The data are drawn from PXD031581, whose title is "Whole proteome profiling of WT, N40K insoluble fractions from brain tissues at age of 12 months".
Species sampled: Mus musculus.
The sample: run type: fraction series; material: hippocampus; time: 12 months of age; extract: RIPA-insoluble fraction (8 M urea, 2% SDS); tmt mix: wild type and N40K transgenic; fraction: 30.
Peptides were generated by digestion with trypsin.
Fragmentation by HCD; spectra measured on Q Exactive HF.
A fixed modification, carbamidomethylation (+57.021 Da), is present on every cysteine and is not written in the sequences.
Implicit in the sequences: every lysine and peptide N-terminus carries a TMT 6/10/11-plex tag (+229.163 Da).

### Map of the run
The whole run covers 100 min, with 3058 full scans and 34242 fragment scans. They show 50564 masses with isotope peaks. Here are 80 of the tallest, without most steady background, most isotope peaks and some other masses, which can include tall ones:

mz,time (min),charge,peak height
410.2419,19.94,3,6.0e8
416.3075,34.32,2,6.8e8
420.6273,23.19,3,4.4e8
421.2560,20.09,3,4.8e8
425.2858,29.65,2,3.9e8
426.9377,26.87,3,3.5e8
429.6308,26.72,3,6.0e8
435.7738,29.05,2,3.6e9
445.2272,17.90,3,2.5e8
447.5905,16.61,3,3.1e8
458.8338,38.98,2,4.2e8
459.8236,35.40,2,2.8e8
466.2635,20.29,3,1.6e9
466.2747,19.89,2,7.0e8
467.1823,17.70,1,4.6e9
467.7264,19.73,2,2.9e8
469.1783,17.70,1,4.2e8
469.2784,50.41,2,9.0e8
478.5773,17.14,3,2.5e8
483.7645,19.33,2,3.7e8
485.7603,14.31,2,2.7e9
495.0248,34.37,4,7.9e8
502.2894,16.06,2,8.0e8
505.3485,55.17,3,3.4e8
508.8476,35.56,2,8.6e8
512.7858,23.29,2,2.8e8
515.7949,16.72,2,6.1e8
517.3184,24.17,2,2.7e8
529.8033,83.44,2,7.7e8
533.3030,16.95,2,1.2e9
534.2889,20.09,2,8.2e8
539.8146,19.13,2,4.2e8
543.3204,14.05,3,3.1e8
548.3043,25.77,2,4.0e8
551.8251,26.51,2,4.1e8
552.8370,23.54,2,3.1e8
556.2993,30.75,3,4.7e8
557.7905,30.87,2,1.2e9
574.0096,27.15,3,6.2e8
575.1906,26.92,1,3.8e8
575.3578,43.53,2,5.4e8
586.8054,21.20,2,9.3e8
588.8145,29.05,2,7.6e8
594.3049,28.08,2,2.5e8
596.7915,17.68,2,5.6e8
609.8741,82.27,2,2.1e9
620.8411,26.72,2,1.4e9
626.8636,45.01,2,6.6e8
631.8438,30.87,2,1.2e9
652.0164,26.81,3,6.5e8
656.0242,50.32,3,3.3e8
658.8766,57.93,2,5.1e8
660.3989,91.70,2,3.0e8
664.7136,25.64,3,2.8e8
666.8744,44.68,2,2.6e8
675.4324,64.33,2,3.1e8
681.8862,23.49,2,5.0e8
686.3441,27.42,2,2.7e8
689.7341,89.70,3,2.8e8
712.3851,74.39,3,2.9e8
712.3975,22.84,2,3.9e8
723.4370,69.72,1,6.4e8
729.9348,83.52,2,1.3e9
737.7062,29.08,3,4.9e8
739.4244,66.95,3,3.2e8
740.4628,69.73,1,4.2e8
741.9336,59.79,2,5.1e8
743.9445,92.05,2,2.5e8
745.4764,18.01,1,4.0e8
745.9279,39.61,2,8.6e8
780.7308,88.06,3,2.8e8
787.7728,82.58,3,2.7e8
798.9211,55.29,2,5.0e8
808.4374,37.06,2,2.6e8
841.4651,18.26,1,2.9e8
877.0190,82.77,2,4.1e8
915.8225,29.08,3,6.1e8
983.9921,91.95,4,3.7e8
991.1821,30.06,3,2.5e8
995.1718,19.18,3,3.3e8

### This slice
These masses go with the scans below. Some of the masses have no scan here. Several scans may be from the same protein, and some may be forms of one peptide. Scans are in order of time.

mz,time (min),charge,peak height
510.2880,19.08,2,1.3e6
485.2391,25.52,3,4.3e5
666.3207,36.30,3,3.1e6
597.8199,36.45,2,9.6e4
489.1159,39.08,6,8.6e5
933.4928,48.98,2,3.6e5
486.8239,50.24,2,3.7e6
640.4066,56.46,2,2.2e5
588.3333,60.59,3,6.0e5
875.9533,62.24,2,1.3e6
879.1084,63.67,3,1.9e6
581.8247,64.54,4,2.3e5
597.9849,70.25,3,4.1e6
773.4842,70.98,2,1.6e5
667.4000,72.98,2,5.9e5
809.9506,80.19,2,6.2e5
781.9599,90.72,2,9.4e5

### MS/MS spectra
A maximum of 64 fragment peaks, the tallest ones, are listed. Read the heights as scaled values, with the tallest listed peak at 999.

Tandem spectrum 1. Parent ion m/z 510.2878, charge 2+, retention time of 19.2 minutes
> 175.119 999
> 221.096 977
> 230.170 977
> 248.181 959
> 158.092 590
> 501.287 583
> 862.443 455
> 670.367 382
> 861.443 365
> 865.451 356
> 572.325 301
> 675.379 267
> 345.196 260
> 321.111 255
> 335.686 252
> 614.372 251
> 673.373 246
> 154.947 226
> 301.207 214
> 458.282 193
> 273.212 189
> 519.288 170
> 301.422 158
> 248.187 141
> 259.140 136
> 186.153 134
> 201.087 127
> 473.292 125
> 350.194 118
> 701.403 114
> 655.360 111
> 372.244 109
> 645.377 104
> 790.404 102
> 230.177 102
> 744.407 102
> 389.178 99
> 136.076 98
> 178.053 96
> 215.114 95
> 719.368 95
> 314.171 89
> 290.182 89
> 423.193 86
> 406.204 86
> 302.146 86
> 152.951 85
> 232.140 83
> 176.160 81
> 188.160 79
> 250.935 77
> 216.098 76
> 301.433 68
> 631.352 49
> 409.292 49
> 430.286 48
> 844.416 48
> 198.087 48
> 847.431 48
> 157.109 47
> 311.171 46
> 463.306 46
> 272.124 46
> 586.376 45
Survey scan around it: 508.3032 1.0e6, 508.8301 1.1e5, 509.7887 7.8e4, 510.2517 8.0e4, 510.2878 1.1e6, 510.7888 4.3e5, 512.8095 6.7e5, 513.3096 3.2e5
Ion assignments:
175.119: y1 +R
232.140: y2 +G
406.204: y4 +SS
519.288: y5 +L
719.368: y7 +AE
301.207: b1 +A
372.244: b2 +A
501.287: b3 +E
614.372: b4 +L
701.403: b5 +S
157.109: y1-H2O
158.092: y1-NH3
215.114: y2-NH3
302.146: y3-NH3
389.178: y4-NH3
273.212: a1
473.292: a3
586.376: a4
314.171: internal AEL
230.170: cleaved tag
Interpretation: AAELSSGR, almost certain
Protein: S phase cyclin A-associated protein in the ER (Scaper, F8VQ70)

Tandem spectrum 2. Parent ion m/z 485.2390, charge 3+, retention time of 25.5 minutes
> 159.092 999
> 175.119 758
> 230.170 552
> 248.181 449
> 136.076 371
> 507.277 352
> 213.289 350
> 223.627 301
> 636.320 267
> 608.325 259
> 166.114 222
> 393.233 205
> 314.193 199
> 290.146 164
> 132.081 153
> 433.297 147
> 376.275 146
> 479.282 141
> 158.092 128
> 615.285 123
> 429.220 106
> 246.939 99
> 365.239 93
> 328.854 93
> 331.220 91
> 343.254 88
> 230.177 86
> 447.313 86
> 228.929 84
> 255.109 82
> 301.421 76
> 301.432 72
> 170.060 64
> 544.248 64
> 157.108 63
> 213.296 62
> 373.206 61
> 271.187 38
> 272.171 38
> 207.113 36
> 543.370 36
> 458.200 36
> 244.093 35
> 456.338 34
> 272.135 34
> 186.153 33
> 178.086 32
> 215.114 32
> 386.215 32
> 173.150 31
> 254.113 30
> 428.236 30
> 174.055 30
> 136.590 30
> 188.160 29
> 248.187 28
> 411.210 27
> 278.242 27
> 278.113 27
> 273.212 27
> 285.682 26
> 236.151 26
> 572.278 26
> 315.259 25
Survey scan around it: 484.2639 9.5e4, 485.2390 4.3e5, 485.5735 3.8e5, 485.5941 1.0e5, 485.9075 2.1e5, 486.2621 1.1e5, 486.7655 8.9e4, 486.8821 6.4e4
Ion assignments:
175.119: y1 +R
331.220: y2 +R
166.114: y2²⁺
223.627: y3²⁺ +D
393.233: b1 +Y
507.277: b2 +N
636.320: b3 +E
157.108: y1-H2O
158.092: y1-NH3
314.193: y2-NH3
428.236: y3-H2O
429.220: y3-NH3
215.114: y3-NH3²⁺
544.248: y4-NH3
272.135: y4-H2O²⁺
615.285: y5-NH3
365.239: a1
479.282: a2
608.325: a3
244.093: internal NE
458.200: internal ADDR
136.076: imm. Y
159.092: imm. W
230.170: cleaved tag
Interpretation: YNEWADDRR, almost certain
Protein: Pre-mRNA-splicing factor ATP-dependent RNA helicase PRP16 (Dhx38, Q80X98)

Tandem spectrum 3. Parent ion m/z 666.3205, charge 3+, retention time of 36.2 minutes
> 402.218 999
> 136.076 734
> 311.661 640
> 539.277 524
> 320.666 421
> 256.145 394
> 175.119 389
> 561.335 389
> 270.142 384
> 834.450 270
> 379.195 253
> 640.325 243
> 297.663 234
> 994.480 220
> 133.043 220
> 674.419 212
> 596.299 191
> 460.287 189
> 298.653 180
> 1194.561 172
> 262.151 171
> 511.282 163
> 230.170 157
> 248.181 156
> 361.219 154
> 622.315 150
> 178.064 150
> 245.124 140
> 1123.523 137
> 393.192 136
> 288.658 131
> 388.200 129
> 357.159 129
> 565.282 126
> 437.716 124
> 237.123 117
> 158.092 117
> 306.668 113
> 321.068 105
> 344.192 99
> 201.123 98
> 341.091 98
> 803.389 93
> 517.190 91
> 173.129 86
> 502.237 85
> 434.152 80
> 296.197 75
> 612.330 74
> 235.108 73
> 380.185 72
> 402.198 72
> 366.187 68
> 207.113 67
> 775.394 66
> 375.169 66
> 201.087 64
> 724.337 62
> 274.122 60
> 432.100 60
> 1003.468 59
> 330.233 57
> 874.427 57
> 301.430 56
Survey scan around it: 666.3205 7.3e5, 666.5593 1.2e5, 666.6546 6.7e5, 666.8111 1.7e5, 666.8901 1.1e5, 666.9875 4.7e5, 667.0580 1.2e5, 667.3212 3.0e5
Ion assignments:
175.119: y1 +R
262.151: y2 +S
361.219: y3 +V
460.287: y4 +V
561.335: y5 +T
674.419: y6 +L
834.450: y7 +C
994.480: y8 +C
1123.523: y9 +E
1194.561: y10 +A
402.218: b2 +GD
539.277: b3 +H
270.142: b3²⁺
640.325: b4 +T
320.666: b4²⁺
803.389: b5 +Y
402.198: b5²⁺
874.427: b6 +A
437.716: b6²⁺
1003.468: b7 +E
502.237: b7²⁺
158.092: y1-NH3
245.124: y2-NH3
344.192: y3-NH3
622.315: b4-H2O
311.661: b4-H2O²⁺
393.192: b5-H2O²⁺
511.282: a3
612.330: a4
775.394: a5
173.129: internal TV-CO
201.087: internal AE
201.123: internal TV
207.113: internal YA-CO
235.108: internal YA
274.122: internal CL
321.068: internal CC
357.159: internal CLT-H2O
375.169: internal CLT
434.152: internal CCL
133.043: imm. C(cam)
136.076: imm. Y
230.170: cleaved tag
Interpretation: GDHTYAECCLTVVSR, almost certain
Protein: Membrane-associated phosphatidylinositol transfer protein 1 (Pitpnm1, O35954)

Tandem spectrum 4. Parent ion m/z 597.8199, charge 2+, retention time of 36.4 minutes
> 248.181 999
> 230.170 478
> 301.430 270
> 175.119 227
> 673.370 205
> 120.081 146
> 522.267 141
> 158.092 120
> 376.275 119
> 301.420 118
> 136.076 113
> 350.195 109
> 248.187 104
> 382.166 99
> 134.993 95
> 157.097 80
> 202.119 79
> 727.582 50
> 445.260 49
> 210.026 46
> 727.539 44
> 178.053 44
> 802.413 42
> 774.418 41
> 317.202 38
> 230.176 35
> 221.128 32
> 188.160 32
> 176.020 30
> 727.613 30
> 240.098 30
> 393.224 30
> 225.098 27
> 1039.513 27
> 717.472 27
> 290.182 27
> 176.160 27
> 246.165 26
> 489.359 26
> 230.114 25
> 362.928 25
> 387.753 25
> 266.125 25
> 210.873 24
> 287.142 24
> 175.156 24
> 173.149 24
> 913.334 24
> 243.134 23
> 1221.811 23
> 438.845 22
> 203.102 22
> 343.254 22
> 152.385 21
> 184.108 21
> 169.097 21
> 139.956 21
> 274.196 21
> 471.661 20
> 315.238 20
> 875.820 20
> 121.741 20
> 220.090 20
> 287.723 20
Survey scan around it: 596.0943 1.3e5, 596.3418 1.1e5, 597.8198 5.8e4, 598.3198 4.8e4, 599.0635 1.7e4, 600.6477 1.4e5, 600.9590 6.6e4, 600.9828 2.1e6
Ion assignments:
175.119: y1 +R
393.224: y3 +FA
522.267: y4 +E
317.202: b1 +S
445.260: b2 +Q
673.370: b4 +LD
802.413: b5 +E
158.092: y1-NH3
774.418: a5
120.081: imm. F
230.170: cleaved tag
Interpretation: SQLDEFAR, highly likely
Protein: Dynein, axonemal, heavy chain 10 (Dnah10, D3YYQ8)

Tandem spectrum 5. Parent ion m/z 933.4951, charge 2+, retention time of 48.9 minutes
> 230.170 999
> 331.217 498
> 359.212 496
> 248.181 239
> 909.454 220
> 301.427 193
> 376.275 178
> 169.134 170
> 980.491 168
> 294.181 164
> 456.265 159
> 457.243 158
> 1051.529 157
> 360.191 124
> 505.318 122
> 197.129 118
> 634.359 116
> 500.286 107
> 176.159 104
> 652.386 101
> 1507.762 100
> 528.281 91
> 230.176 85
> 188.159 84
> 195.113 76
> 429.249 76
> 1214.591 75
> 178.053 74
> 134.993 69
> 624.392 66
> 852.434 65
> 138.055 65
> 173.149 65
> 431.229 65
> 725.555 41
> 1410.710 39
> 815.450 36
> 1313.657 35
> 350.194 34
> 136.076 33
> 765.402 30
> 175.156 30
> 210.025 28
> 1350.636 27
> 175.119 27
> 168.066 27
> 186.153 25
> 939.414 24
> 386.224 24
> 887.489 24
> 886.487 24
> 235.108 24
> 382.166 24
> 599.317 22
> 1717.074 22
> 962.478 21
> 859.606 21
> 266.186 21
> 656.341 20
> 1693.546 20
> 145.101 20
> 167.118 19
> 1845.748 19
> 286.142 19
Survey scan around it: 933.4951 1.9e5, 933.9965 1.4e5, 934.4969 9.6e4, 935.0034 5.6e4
Ion assignments:
376.275: y1 +K
505.318: y2 +E
634.359: y3 +E
765.402: y4 +M
852.434: y5 +S
909.454: y6 +G
980.491: y7 +A
1051.529: y8 +A
1214.591: y9 +Y
1313.657: y10 +V
1410.710: y11 +P
1507.762: y12 +P
359.212: b1 +E
456.265: b2 +P
652.386: b4 +PV
815.450: b5 +Y
886.487: b6 +A
962.478: y7-H2O
331.217: a1
624.392: a4
167.118: internal PP-CO
169.134: internal PV-CO
195.113: internal PP
197.129: internal PV
235.108: internal YA
294.181: internal PPV
360.191: internal PVY
431.229: internal PVYA
457.243: internal PPVY
528.281: internal PPVYA
599.317: internal PPVYAA
136.076: imm. Y
230.170: cleaved tag
887.489: b6 13C
Interpretation: EPPVYAAGSMEEK, almost certain
Protein: Zinc finger protein 512 (Znf512, Q69Z99)

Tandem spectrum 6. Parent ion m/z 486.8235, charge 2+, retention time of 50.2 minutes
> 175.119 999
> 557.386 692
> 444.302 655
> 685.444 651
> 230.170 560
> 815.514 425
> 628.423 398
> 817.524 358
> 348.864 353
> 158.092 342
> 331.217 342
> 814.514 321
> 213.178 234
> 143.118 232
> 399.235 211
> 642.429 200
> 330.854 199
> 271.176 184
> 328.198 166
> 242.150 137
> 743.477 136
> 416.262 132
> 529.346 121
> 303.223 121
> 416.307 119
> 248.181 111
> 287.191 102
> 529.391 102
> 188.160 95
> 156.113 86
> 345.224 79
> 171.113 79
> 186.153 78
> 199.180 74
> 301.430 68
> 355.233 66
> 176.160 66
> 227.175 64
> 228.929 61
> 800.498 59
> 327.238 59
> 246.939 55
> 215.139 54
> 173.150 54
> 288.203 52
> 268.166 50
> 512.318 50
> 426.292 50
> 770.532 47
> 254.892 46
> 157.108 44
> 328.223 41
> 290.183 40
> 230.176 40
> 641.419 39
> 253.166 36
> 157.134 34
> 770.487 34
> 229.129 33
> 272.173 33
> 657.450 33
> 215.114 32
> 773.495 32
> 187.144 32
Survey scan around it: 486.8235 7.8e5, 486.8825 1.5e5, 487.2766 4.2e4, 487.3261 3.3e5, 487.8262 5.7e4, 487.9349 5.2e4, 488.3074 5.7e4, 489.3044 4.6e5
Ion assignments:
175.119: y1 +R
288.203: y2 +I
345.224: y3 +G
416.262: y4 +A
529.346: y5 +L
642.429: y6 +L
331.217: b1 +T
444.302: b2 +L
557.386: b3 +L
628.423: b4 +A
685.444: b5 +G
157.108: y1-H2O
158.092: y1-NH3
271.176: y2-NH3
328.198: y3-NH3
399.235: y4-NH3
512.318: y5-NH3
426.292: b2-H2O
303.223: a1
416.307: a2
529.391: a3
657.450: a5
143.118: internal GI-CO
171.113: internal GI
199.180: internal LL-CO
227.175: internal LL
242.150: internal LAG
355.233: internal LLAG
230.170: cleaved tag
Interpretation: TLLAGIR, almost certain
Protein: Huntingtin-interacting protein 1 (Hip1, Q8VD75)

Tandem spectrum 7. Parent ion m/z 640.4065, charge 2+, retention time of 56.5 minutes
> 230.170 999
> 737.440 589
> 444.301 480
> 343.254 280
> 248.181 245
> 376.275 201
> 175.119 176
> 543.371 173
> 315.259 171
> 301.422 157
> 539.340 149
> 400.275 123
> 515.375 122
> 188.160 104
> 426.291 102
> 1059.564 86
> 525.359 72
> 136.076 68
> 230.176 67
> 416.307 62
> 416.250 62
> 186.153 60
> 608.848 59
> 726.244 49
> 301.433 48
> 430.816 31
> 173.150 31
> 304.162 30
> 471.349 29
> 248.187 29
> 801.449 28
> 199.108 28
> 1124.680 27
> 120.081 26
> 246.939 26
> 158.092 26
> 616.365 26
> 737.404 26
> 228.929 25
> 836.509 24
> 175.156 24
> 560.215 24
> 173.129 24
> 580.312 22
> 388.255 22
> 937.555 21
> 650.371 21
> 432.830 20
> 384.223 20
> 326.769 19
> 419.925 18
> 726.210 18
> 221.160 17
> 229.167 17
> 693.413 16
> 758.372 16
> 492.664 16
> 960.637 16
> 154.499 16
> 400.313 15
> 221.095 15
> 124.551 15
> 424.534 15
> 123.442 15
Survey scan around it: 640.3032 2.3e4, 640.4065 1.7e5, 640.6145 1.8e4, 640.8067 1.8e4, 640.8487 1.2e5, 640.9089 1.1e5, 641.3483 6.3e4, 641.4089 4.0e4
Ion assignments:
376.275: y1 +K
539.340: y2 +Y
737.440: y4 +PT
836.509: y5 +V
937.555: y6 +T
343.254: b1 +L
444.301: b2 +T
543.371: b3 +V
426.291: b2-H2O
525.359: b3-H2O
315.259: a1
416.307: a2
515.375: a3
199.108: internal PT
136.076: imm. Y
230.170: cleaved tag
Interpretation: LTVPTYK, highly likely
Protein: Coiled-coil and C2 domain-containing protein 2A (Cc2d2a, Q8CFW7)

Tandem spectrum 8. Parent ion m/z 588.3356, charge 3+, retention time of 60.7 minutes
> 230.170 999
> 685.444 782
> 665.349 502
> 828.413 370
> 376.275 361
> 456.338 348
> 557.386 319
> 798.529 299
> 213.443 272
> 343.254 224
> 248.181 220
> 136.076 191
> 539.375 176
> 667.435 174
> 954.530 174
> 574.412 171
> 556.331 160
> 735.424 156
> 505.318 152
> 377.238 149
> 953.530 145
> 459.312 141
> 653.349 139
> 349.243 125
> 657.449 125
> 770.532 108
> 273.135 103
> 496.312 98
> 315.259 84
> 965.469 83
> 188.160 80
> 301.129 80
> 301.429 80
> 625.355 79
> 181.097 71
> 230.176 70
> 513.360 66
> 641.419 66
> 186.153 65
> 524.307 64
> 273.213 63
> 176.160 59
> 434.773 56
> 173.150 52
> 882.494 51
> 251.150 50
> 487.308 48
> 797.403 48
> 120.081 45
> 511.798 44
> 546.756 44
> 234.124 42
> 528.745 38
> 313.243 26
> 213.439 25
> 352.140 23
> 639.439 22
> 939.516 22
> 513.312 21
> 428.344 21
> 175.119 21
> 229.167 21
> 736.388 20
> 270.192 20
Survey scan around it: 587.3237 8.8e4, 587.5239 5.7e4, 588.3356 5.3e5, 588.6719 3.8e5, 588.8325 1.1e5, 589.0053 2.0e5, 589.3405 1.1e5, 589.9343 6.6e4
Ion assignments:
376.275: y1 +K
505.318: y2 +E
665.349: y3 +C
828.413: y4 +Y
965.469: y5 +H
343.254: b1 +L
456.338: b2 +L
557.386: b3 +T
685.444: b4 +Q
798.529: b5 +L
487.308: y2-H2O
539.375: b3-H2O
667.435: b4-H2O
315.259: a1
428.344: a2
657.449: a4
770.532: a5
251.150: internal LH
273.135: internal HY-CO
301.129: internal HY
136.076: imm. Y
230.170: cleaved tag
Interpretation: LLTQLHYCEK, almost certain
Protein: Histidine--tRNA ligase, mitochondrial (Hars2, Q99KK9)

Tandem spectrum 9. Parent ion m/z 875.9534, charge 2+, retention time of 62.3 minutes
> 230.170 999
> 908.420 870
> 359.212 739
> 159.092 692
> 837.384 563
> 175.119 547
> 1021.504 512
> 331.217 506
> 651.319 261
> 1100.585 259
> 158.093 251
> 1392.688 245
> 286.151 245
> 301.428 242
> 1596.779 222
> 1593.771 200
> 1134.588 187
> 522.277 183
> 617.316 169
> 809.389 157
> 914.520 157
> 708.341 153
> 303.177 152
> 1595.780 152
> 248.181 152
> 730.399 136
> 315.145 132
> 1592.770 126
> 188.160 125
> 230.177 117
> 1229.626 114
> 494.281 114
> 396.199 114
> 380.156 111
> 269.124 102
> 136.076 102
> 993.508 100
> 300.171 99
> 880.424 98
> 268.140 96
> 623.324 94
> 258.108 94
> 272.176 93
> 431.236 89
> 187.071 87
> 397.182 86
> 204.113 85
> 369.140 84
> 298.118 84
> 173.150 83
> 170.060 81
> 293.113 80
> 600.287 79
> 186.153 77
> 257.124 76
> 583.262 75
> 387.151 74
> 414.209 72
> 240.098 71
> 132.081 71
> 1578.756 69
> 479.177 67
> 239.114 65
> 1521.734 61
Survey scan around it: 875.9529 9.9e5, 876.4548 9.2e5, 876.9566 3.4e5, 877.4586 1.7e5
Ion assignments:
175.119: y1 +R
303.177: y2 +Q
431.236: y3 +Q
617.316: y4 +W
730.399: y5 +L
914.520: y7 +AI
1100.585: y9 +GE
1229.626: y10 +E
1392.688: y11 +Y
359.212: b1 +E
522.277: b2 +Y
651.319: b3 +E
708.341: b4 +G
837.384: b5 +E
908.420: b6 +A
1021.504: b7 +I
1134.588: b8 +L
158.093: y1-NH3
286.151: y2-NH3
414.209: y3-NH3
600.287: y4-NH3
331.217: a1
494.281: a2
623.324: a3
809.389: a5
880.424: a6
993.508: a7
187.071: internal EG
240.098: internal GEA-H2O
257.124: internal QQ
258.108: internal GEA
272.176: internal LW-CO
293.113: internal YE
300.171: internal LW
315.145: internal WQ
387.151: internal EGEA
479.177: internal YEGE
136.076: imm. Y
159.092: imm. W
230.170: cleaved tag
Interpretation: EYEGEAILWQQR, almost certain
Protein: Protein phosphatase 1 regulatory inhibitor subunit 16B (Ppp1r16b, Q8VHQ3)

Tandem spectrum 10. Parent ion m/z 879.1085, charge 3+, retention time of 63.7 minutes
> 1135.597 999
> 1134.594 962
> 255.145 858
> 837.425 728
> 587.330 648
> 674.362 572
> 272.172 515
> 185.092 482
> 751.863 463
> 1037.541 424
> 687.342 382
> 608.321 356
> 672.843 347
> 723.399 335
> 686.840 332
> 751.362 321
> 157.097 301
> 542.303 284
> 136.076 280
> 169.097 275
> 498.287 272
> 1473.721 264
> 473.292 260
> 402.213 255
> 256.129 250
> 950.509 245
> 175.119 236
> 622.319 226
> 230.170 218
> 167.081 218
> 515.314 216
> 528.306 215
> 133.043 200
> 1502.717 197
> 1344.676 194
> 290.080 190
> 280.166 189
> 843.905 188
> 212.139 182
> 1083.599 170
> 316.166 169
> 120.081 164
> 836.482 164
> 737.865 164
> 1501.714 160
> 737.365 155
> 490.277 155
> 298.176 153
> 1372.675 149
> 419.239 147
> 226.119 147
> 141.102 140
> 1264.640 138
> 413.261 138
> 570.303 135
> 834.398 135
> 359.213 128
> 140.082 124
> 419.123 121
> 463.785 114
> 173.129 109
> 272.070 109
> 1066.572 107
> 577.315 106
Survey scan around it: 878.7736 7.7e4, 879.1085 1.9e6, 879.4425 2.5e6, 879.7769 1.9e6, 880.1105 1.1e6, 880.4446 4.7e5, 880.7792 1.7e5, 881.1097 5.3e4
Ion assignments:
175.119: y1 +R
272.172: y2 +P
419.239: y3 +F
490.277: y4 +A
587.330: y5 +P
674.362: y6 +S
837.425: y7 +Y
950.509: y8 +I
1037.541: y9 +S
1134.594: y10 +P
359.213: b1 +E
515.314: b2 +R
1083.599: b7
542.303: b7²⁺
622.319: b8²⁺ +C
1372.675: b9 +E
686.840: b9²⁺
1501.714: b10 +E
751.362: b10²⁺
255.145: y2-NH3
402.213: y3-NH3
570.303: y5-NH3
498.287: b2-NH3
298.176: b3-NH3²⁺
723.399: b4-NH3
836.482: b5-NH3
1066.572: b7-NH3
834.398: b12-H2O²⁺
1344.676: a9
1473.721: a10
141.102: internal PA-CO
157.097: internal PS-CO
167.081: internal PS-H2O
169.097: internal PA
185.092: internal PS
226.119: internal PQ
256.129: internal SPA
272.070: internal EC-H2O
290.080: internal EC
316.166: internal PAF
419.123: internal ECE
120.081: imm. F
133.043: imm. C(cam)
136.076: imm. Y
230.170: cleaved tag
687.342: b9²⁺ 13C
751.863: b10²⁺ 13C
1135.597: y10 13C
1502.717: b10 13C
Interpretation: ERPQLTECEEPSIYSPAFPR, almost certain
Protein: Membrane-associated phosphatidylinositol transfer protein 1 (Pitpnm1, O35954)

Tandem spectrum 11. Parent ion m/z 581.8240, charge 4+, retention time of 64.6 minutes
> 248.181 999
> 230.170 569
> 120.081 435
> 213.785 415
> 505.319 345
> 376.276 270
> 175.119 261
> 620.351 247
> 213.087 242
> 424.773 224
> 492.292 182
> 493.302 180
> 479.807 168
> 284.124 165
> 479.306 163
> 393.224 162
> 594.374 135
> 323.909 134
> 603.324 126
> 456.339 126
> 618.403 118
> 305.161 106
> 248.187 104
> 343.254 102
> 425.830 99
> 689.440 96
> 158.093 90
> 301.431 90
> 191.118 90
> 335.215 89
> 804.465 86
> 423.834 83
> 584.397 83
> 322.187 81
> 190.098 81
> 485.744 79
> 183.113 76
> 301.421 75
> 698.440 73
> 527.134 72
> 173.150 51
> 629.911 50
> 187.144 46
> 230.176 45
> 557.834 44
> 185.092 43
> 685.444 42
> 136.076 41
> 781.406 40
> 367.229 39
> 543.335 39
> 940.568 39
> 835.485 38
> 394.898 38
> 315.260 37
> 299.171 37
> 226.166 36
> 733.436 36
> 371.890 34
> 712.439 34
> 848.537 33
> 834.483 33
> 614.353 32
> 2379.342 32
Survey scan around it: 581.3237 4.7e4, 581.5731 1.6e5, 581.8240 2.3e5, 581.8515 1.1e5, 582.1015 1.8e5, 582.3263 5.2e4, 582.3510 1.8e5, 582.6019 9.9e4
Ion assignments:
175.119: y1 +R
322.187: y2 +F
393.224: y3 +A
492.292: y4 +V
620.351: y5 +Q
733.436: y6 +L
834.483: y7 +T
848.537: b3 +KFN
424.773: b3²⁺
493.302: b4²⁺ +H
371.890: b5³⁺ +Q
614.353: b6²⁺ +N
158.093: y1-NH3
305.161: y2-NH3
603.324: y5-NH3
299.171: internal QVA
120.081: imm. F
230.170: cleaved tag
835.485: y7 13C
Interpretation: KFNHQNFDTLQVAFR with an M+1 precursor, almost certain
Protein: EF-hand domain-containing family member B (Efhb, Q8CDU5)

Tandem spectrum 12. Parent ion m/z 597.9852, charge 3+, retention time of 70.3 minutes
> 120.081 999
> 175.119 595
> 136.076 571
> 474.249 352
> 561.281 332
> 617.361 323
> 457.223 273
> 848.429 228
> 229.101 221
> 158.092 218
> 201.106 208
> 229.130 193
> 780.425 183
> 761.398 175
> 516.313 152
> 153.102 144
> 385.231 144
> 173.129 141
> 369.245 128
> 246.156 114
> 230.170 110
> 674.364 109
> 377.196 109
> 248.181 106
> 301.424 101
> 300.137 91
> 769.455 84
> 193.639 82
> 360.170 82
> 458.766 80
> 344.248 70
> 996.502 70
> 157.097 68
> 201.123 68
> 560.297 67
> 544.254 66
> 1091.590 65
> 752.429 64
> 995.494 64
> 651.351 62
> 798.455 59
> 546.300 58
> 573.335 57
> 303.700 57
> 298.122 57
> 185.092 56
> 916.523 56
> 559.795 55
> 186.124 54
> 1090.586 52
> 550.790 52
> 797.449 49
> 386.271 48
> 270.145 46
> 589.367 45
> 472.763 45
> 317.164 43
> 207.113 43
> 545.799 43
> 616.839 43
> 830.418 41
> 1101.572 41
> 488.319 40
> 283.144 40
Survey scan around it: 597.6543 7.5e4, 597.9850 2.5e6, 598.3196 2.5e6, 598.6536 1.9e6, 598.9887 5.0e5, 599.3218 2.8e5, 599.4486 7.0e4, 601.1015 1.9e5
Ion assignments:
175.119: y1 +R
246.156: y2 +A
377.196: y3 +M
474.249: y4 +P
561.281: y5 +S
674.364: y6 +L
761.398: y7 +S
848.429: y8 +S
995.494: y9 +F
386.271: b1 +R
193.639: b1²⁺
797.449: b4 +FTY
472.763: b5²⁺ +F
559.795: b7²⁺ +SS
158.092: y1-NH3
229.130: y2-NH3
360.170: y3-NH3
457.223: y4-NH3
544.254: y5-NH3
830.418: y8-H2O
516.313: b2-NH3
617.361: b3-NH3
780.425: b4-NH3
550.790: b7-H2O²⁺
769.455: a4
157.097: internal SP-CO
173.129: internal SL-CO
185.092: internal SP
201.106: internal PM-CO
201.123: internal SL
229.101: internal PM
300.137: internal PMA
120.081: imm. F
136.076: imm. Y
230.170: cleaved tag
560.297: b7²⁺ 13C
996.502: y9 13C
Interpretation: RFTYFSSLSPMAR, almost certain
Protein: Uncharacterized protein C1orf198 homolog (Q8C3W1)

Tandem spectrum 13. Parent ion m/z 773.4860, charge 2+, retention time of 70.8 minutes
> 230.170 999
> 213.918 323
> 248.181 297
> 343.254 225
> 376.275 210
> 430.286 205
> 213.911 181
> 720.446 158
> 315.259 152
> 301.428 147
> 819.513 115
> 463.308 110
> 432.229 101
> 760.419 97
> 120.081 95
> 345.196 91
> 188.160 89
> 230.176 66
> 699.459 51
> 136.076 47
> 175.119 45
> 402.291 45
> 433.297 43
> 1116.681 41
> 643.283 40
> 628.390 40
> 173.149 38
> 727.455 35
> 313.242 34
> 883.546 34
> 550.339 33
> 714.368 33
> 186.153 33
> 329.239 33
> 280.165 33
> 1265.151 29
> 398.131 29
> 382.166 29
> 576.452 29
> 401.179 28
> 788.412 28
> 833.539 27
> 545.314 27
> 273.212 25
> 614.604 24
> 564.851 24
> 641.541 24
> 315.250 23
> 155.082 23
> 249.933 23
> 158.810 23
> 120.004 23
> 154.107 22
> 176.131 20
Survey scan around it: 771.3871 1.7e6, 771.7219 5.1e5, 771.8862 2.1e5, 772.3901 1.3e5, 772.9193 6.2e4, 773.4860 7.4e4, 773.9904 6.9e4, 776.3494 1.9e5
Ion assignments:
376.275: y1 +K
463.308: y2 +S
550.339: y3 +S
720.446: y5 +GL
819.513: y6 +V
1116.681: y9 +PTV
343.254: b1 +L
430.286: b2 +S
628.390: b4 +PT
727.455: b5 +V
883.546: b7 +VG
315.259: a1
402.291: a2
699.459: a5
230.170: cleaved tag
Interpretation: LSPTVVGLSSK, almost certain
Protein: Axin-2 (Axin2, O88566)

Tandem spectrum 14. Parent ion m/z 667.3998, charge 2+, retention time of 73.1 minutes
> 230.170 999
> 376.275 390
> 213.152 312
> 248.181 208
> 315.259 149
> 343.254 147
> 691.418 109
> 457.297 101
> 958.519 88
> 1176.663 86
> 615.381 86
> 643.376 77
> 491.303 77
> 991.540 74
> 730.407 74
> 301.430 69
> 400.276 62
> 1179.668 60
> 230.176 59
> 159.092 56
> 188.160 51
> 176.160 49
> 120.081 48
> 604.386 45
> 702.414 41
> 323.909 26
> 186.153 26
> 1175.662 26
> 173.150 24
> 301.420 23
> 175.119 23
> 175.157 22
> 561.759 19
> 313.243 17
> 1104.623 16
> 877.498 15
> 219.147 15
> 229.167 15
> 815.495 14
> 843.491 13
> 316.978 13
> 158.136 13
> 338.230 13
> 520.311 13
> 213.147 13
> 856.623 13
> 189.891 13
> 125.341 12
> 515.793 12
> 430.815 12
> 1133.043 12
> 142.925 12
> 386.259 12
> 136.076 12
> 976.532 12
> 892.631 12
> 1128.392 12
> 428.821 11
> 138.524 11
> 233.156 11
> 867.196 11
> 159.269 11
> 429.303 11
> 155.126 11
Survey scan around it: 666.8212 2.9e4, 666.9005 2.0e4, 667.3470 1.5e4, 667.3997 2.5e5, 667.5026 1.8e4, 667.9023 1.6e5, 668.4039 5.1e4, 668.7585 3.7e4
Ion assignments:
376.275: y1 +K
491.303: y2 +D
604.386: y3 +L
691.418: y4 +S
877.498: y5 +W
991.540: y7 +GG
343.254: b1 +L
400.276: b2 +G
457.297: b3 +G
643.376: b4 +W
730.407: b5 +S
843.491: b6 +L
958.519: b7 +D
315.259: a1
429.303: a3
615.381: a4
702.414: a5
815.495: a6
159.092: imm. W
230.170: cleaved tag
Interpretation: LGGWSLDK, almost certain
Protein: Teneurin-2 (Tenm2, Q9WTS5) (or a close relative)

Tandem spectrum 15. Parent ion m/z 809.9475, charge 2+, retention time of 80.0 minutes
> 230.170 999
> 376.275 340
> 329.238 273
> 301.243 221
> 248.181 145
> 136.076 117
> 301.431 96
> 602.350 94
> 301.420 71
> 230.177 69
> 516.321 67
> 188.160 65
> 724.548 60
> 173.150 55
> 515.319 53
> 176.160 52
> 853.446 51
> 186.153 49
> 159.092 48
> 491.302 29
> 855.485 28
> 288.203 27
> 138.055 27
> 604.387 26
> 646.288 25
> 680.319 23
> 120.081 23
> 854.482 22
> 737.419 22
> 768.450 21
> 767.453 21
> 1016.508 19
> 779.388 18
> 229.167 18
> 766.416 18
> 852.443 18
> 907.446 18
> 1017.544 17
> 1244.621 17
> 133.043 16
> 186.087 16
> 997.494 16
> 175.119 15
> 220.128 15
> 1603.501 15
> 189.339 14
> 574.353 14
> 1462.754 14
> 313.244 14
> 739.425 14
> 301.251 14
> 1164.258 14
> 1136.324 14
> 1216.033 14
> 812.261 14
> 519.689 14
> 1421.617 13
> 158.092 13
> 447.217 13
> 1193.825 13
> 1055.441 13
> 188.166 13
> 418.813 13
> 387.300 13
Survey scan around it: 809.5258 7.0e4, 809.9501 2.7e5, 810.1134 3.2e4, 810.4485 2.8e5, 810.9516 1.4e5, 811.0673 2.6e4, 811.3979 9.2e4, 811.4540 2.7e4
Ion assignments:
376.275: y1 +K
491.302: y2 +D
604.387: y3 +L
767.453: y4 +Y
854.482: y5 +S
1017.544: y6 +Y
329.238: b1 +V
515.319: b2 +W
602.350: b3 +S
852.443: b5 +YS
997.494: b6-H2O
301.243: a1
574.353: a3
136.076: imm. Y
159.092: imm. W
230.170: cleaved tag
768.450: y4 13C
Interpretation: VWSYSYLDK, almost certain
Protein: Teneurin-2 (Tenm2, Q9WTS5)

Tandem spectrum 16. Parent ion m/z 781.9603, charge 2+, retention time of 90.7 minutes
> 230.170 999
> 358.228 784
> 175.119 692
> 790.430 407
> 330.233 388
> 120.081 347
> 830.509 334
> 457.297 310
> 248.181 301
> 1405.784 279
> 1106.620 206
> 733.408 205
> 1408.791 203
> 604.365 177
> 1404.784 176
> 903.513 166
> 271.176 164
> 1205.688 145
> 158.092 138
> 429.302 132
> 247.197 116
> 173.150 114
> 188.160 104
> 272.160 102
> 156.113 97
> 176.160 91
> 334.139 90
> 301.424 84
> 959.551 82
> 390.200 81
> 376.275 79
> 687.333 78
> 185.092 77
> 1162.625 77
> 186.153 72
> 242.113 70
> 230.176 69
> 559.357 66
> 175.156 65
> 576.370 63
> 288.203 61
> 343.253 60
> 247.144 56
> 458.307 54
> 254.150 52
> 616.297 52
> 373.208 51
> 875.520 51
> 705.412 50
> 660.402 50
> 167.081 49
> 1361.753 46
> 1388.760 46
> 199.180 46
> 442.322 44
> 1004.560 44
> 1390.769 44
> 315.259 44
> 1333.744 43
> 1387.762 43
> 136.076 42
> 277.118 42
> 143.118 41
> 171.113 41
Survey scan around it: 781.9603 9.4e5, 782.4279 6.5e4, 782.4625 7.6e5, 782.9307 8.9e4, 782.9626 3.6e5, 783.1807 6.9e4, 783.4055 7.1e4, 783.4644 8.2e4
Ion assignments:
175.119: y1 +R
288.203: y2 +L
458.307: y4 +GL
559.357: y5 +T
660.402: y6 +T
830.509: y8 +GL
959.551: y9 +E
1106.620: y10 +F
1205.688: y11 +V
358.228: b1 +Q
457.297: b2 +V
604.365: b3 +F
733.408: b4 +E
790.430: b5 +G
903.513: b6 +L
1004.560: b7 +T
1162.625: b9 +TG
158.092: y1-NH3
271.176: y2-NH3
330.233: a1
429.302: a2
576.370: a3
705.412: a4
875.520: a6
143.118: internal GL-CO
171.113: internal GL
247.144: internal VF
254.150: internal GLT-H2O
272.160: internal GLT
277.118: internal FE
334.139: internal FEG
373.208: internal GLTT
120.081: imm. F
230.170: cleaved tag
Interpretation: QVFEGLTTGLLR, almost certain
Protein: S phase cyclin A-associated protein in the ER (Scaper, F8VQ70)

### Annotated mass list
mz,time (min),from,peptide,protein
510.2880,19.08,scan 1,AAELSSGR,Scaper
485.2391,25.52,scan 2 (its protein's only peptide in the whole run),YNEWADDRR,Dhx38 (rests on one peptide)
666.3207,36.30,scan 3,GDHTYAECCLTVVSR,Pitpnm1
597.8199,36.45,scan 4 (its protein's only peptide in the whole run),SQLDEFAR,Dnah10 (rests on one peptide)
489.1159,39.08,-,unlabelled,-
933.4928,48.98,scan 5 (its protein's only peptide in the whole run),EPPVYAAGSMEEK,Znf512 (rests on one peptide)
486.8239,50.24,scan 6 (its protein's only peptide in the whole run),TLLAGIR,Hip1 (rests on one peptide)
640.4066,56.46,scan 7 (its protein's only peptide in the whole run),LTVPTYK,Cc2d2a (rests on one peptide)
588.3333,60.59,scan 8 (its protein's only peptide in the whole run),LLTQLHYCEK,Hars2 (rests on one peptide)
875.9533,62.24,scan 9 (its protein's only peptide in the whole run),EYEGEAILWQQR,Ppp1r16b (rests on one peptide)
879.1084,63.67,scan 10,ERPQLTECEEPSIYSPAFPR,Pitpnm1
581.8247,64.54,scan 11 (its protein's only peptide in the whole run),KFNHQNFDTLQVAFR with an M+1 precursor,Efhb (rests on one peptide)
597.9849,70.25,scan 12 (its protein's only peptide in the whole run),RFTYFSSLSPMAR,Uncharacterized protein C1orf198 homolog (Q8C3W1) (rests on one peptide)
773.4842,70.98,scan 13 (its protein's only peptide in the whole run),LSPTVVGLSSK,Axin2 (rests on one peptide)
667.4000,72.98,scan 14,LGGWSLDK,Tenm2 (or a close relative)
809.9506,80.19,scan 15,VWSYSYLDK,Tenm2
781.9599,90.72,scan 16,QVFEGLTTGLLR,Scaper

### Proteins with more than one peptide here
- Scans 1 and 16: 2 peptides of S phase cyclin A-associated protein in the ER (Scaper, F8VQ70). These scans cover residues 767-774 and 1043-1054 of its 1398 residues.
- Scans 3 and 10: 2 peptides of Membrane-associated phosphatidylinositol transfer protein 1 (Pitpnm1, O35954). These scans cover residues 881-900 and 1003-1017 of its 1243 residues.
- Scans 14 and 15: 2 peptides of Teneurin-2 (Tenm2, Q9WTS5). These scans cover residues 1166-1173 and 1921-1929 of its 2764 residues. 1 of the peptides could also come from a close relative.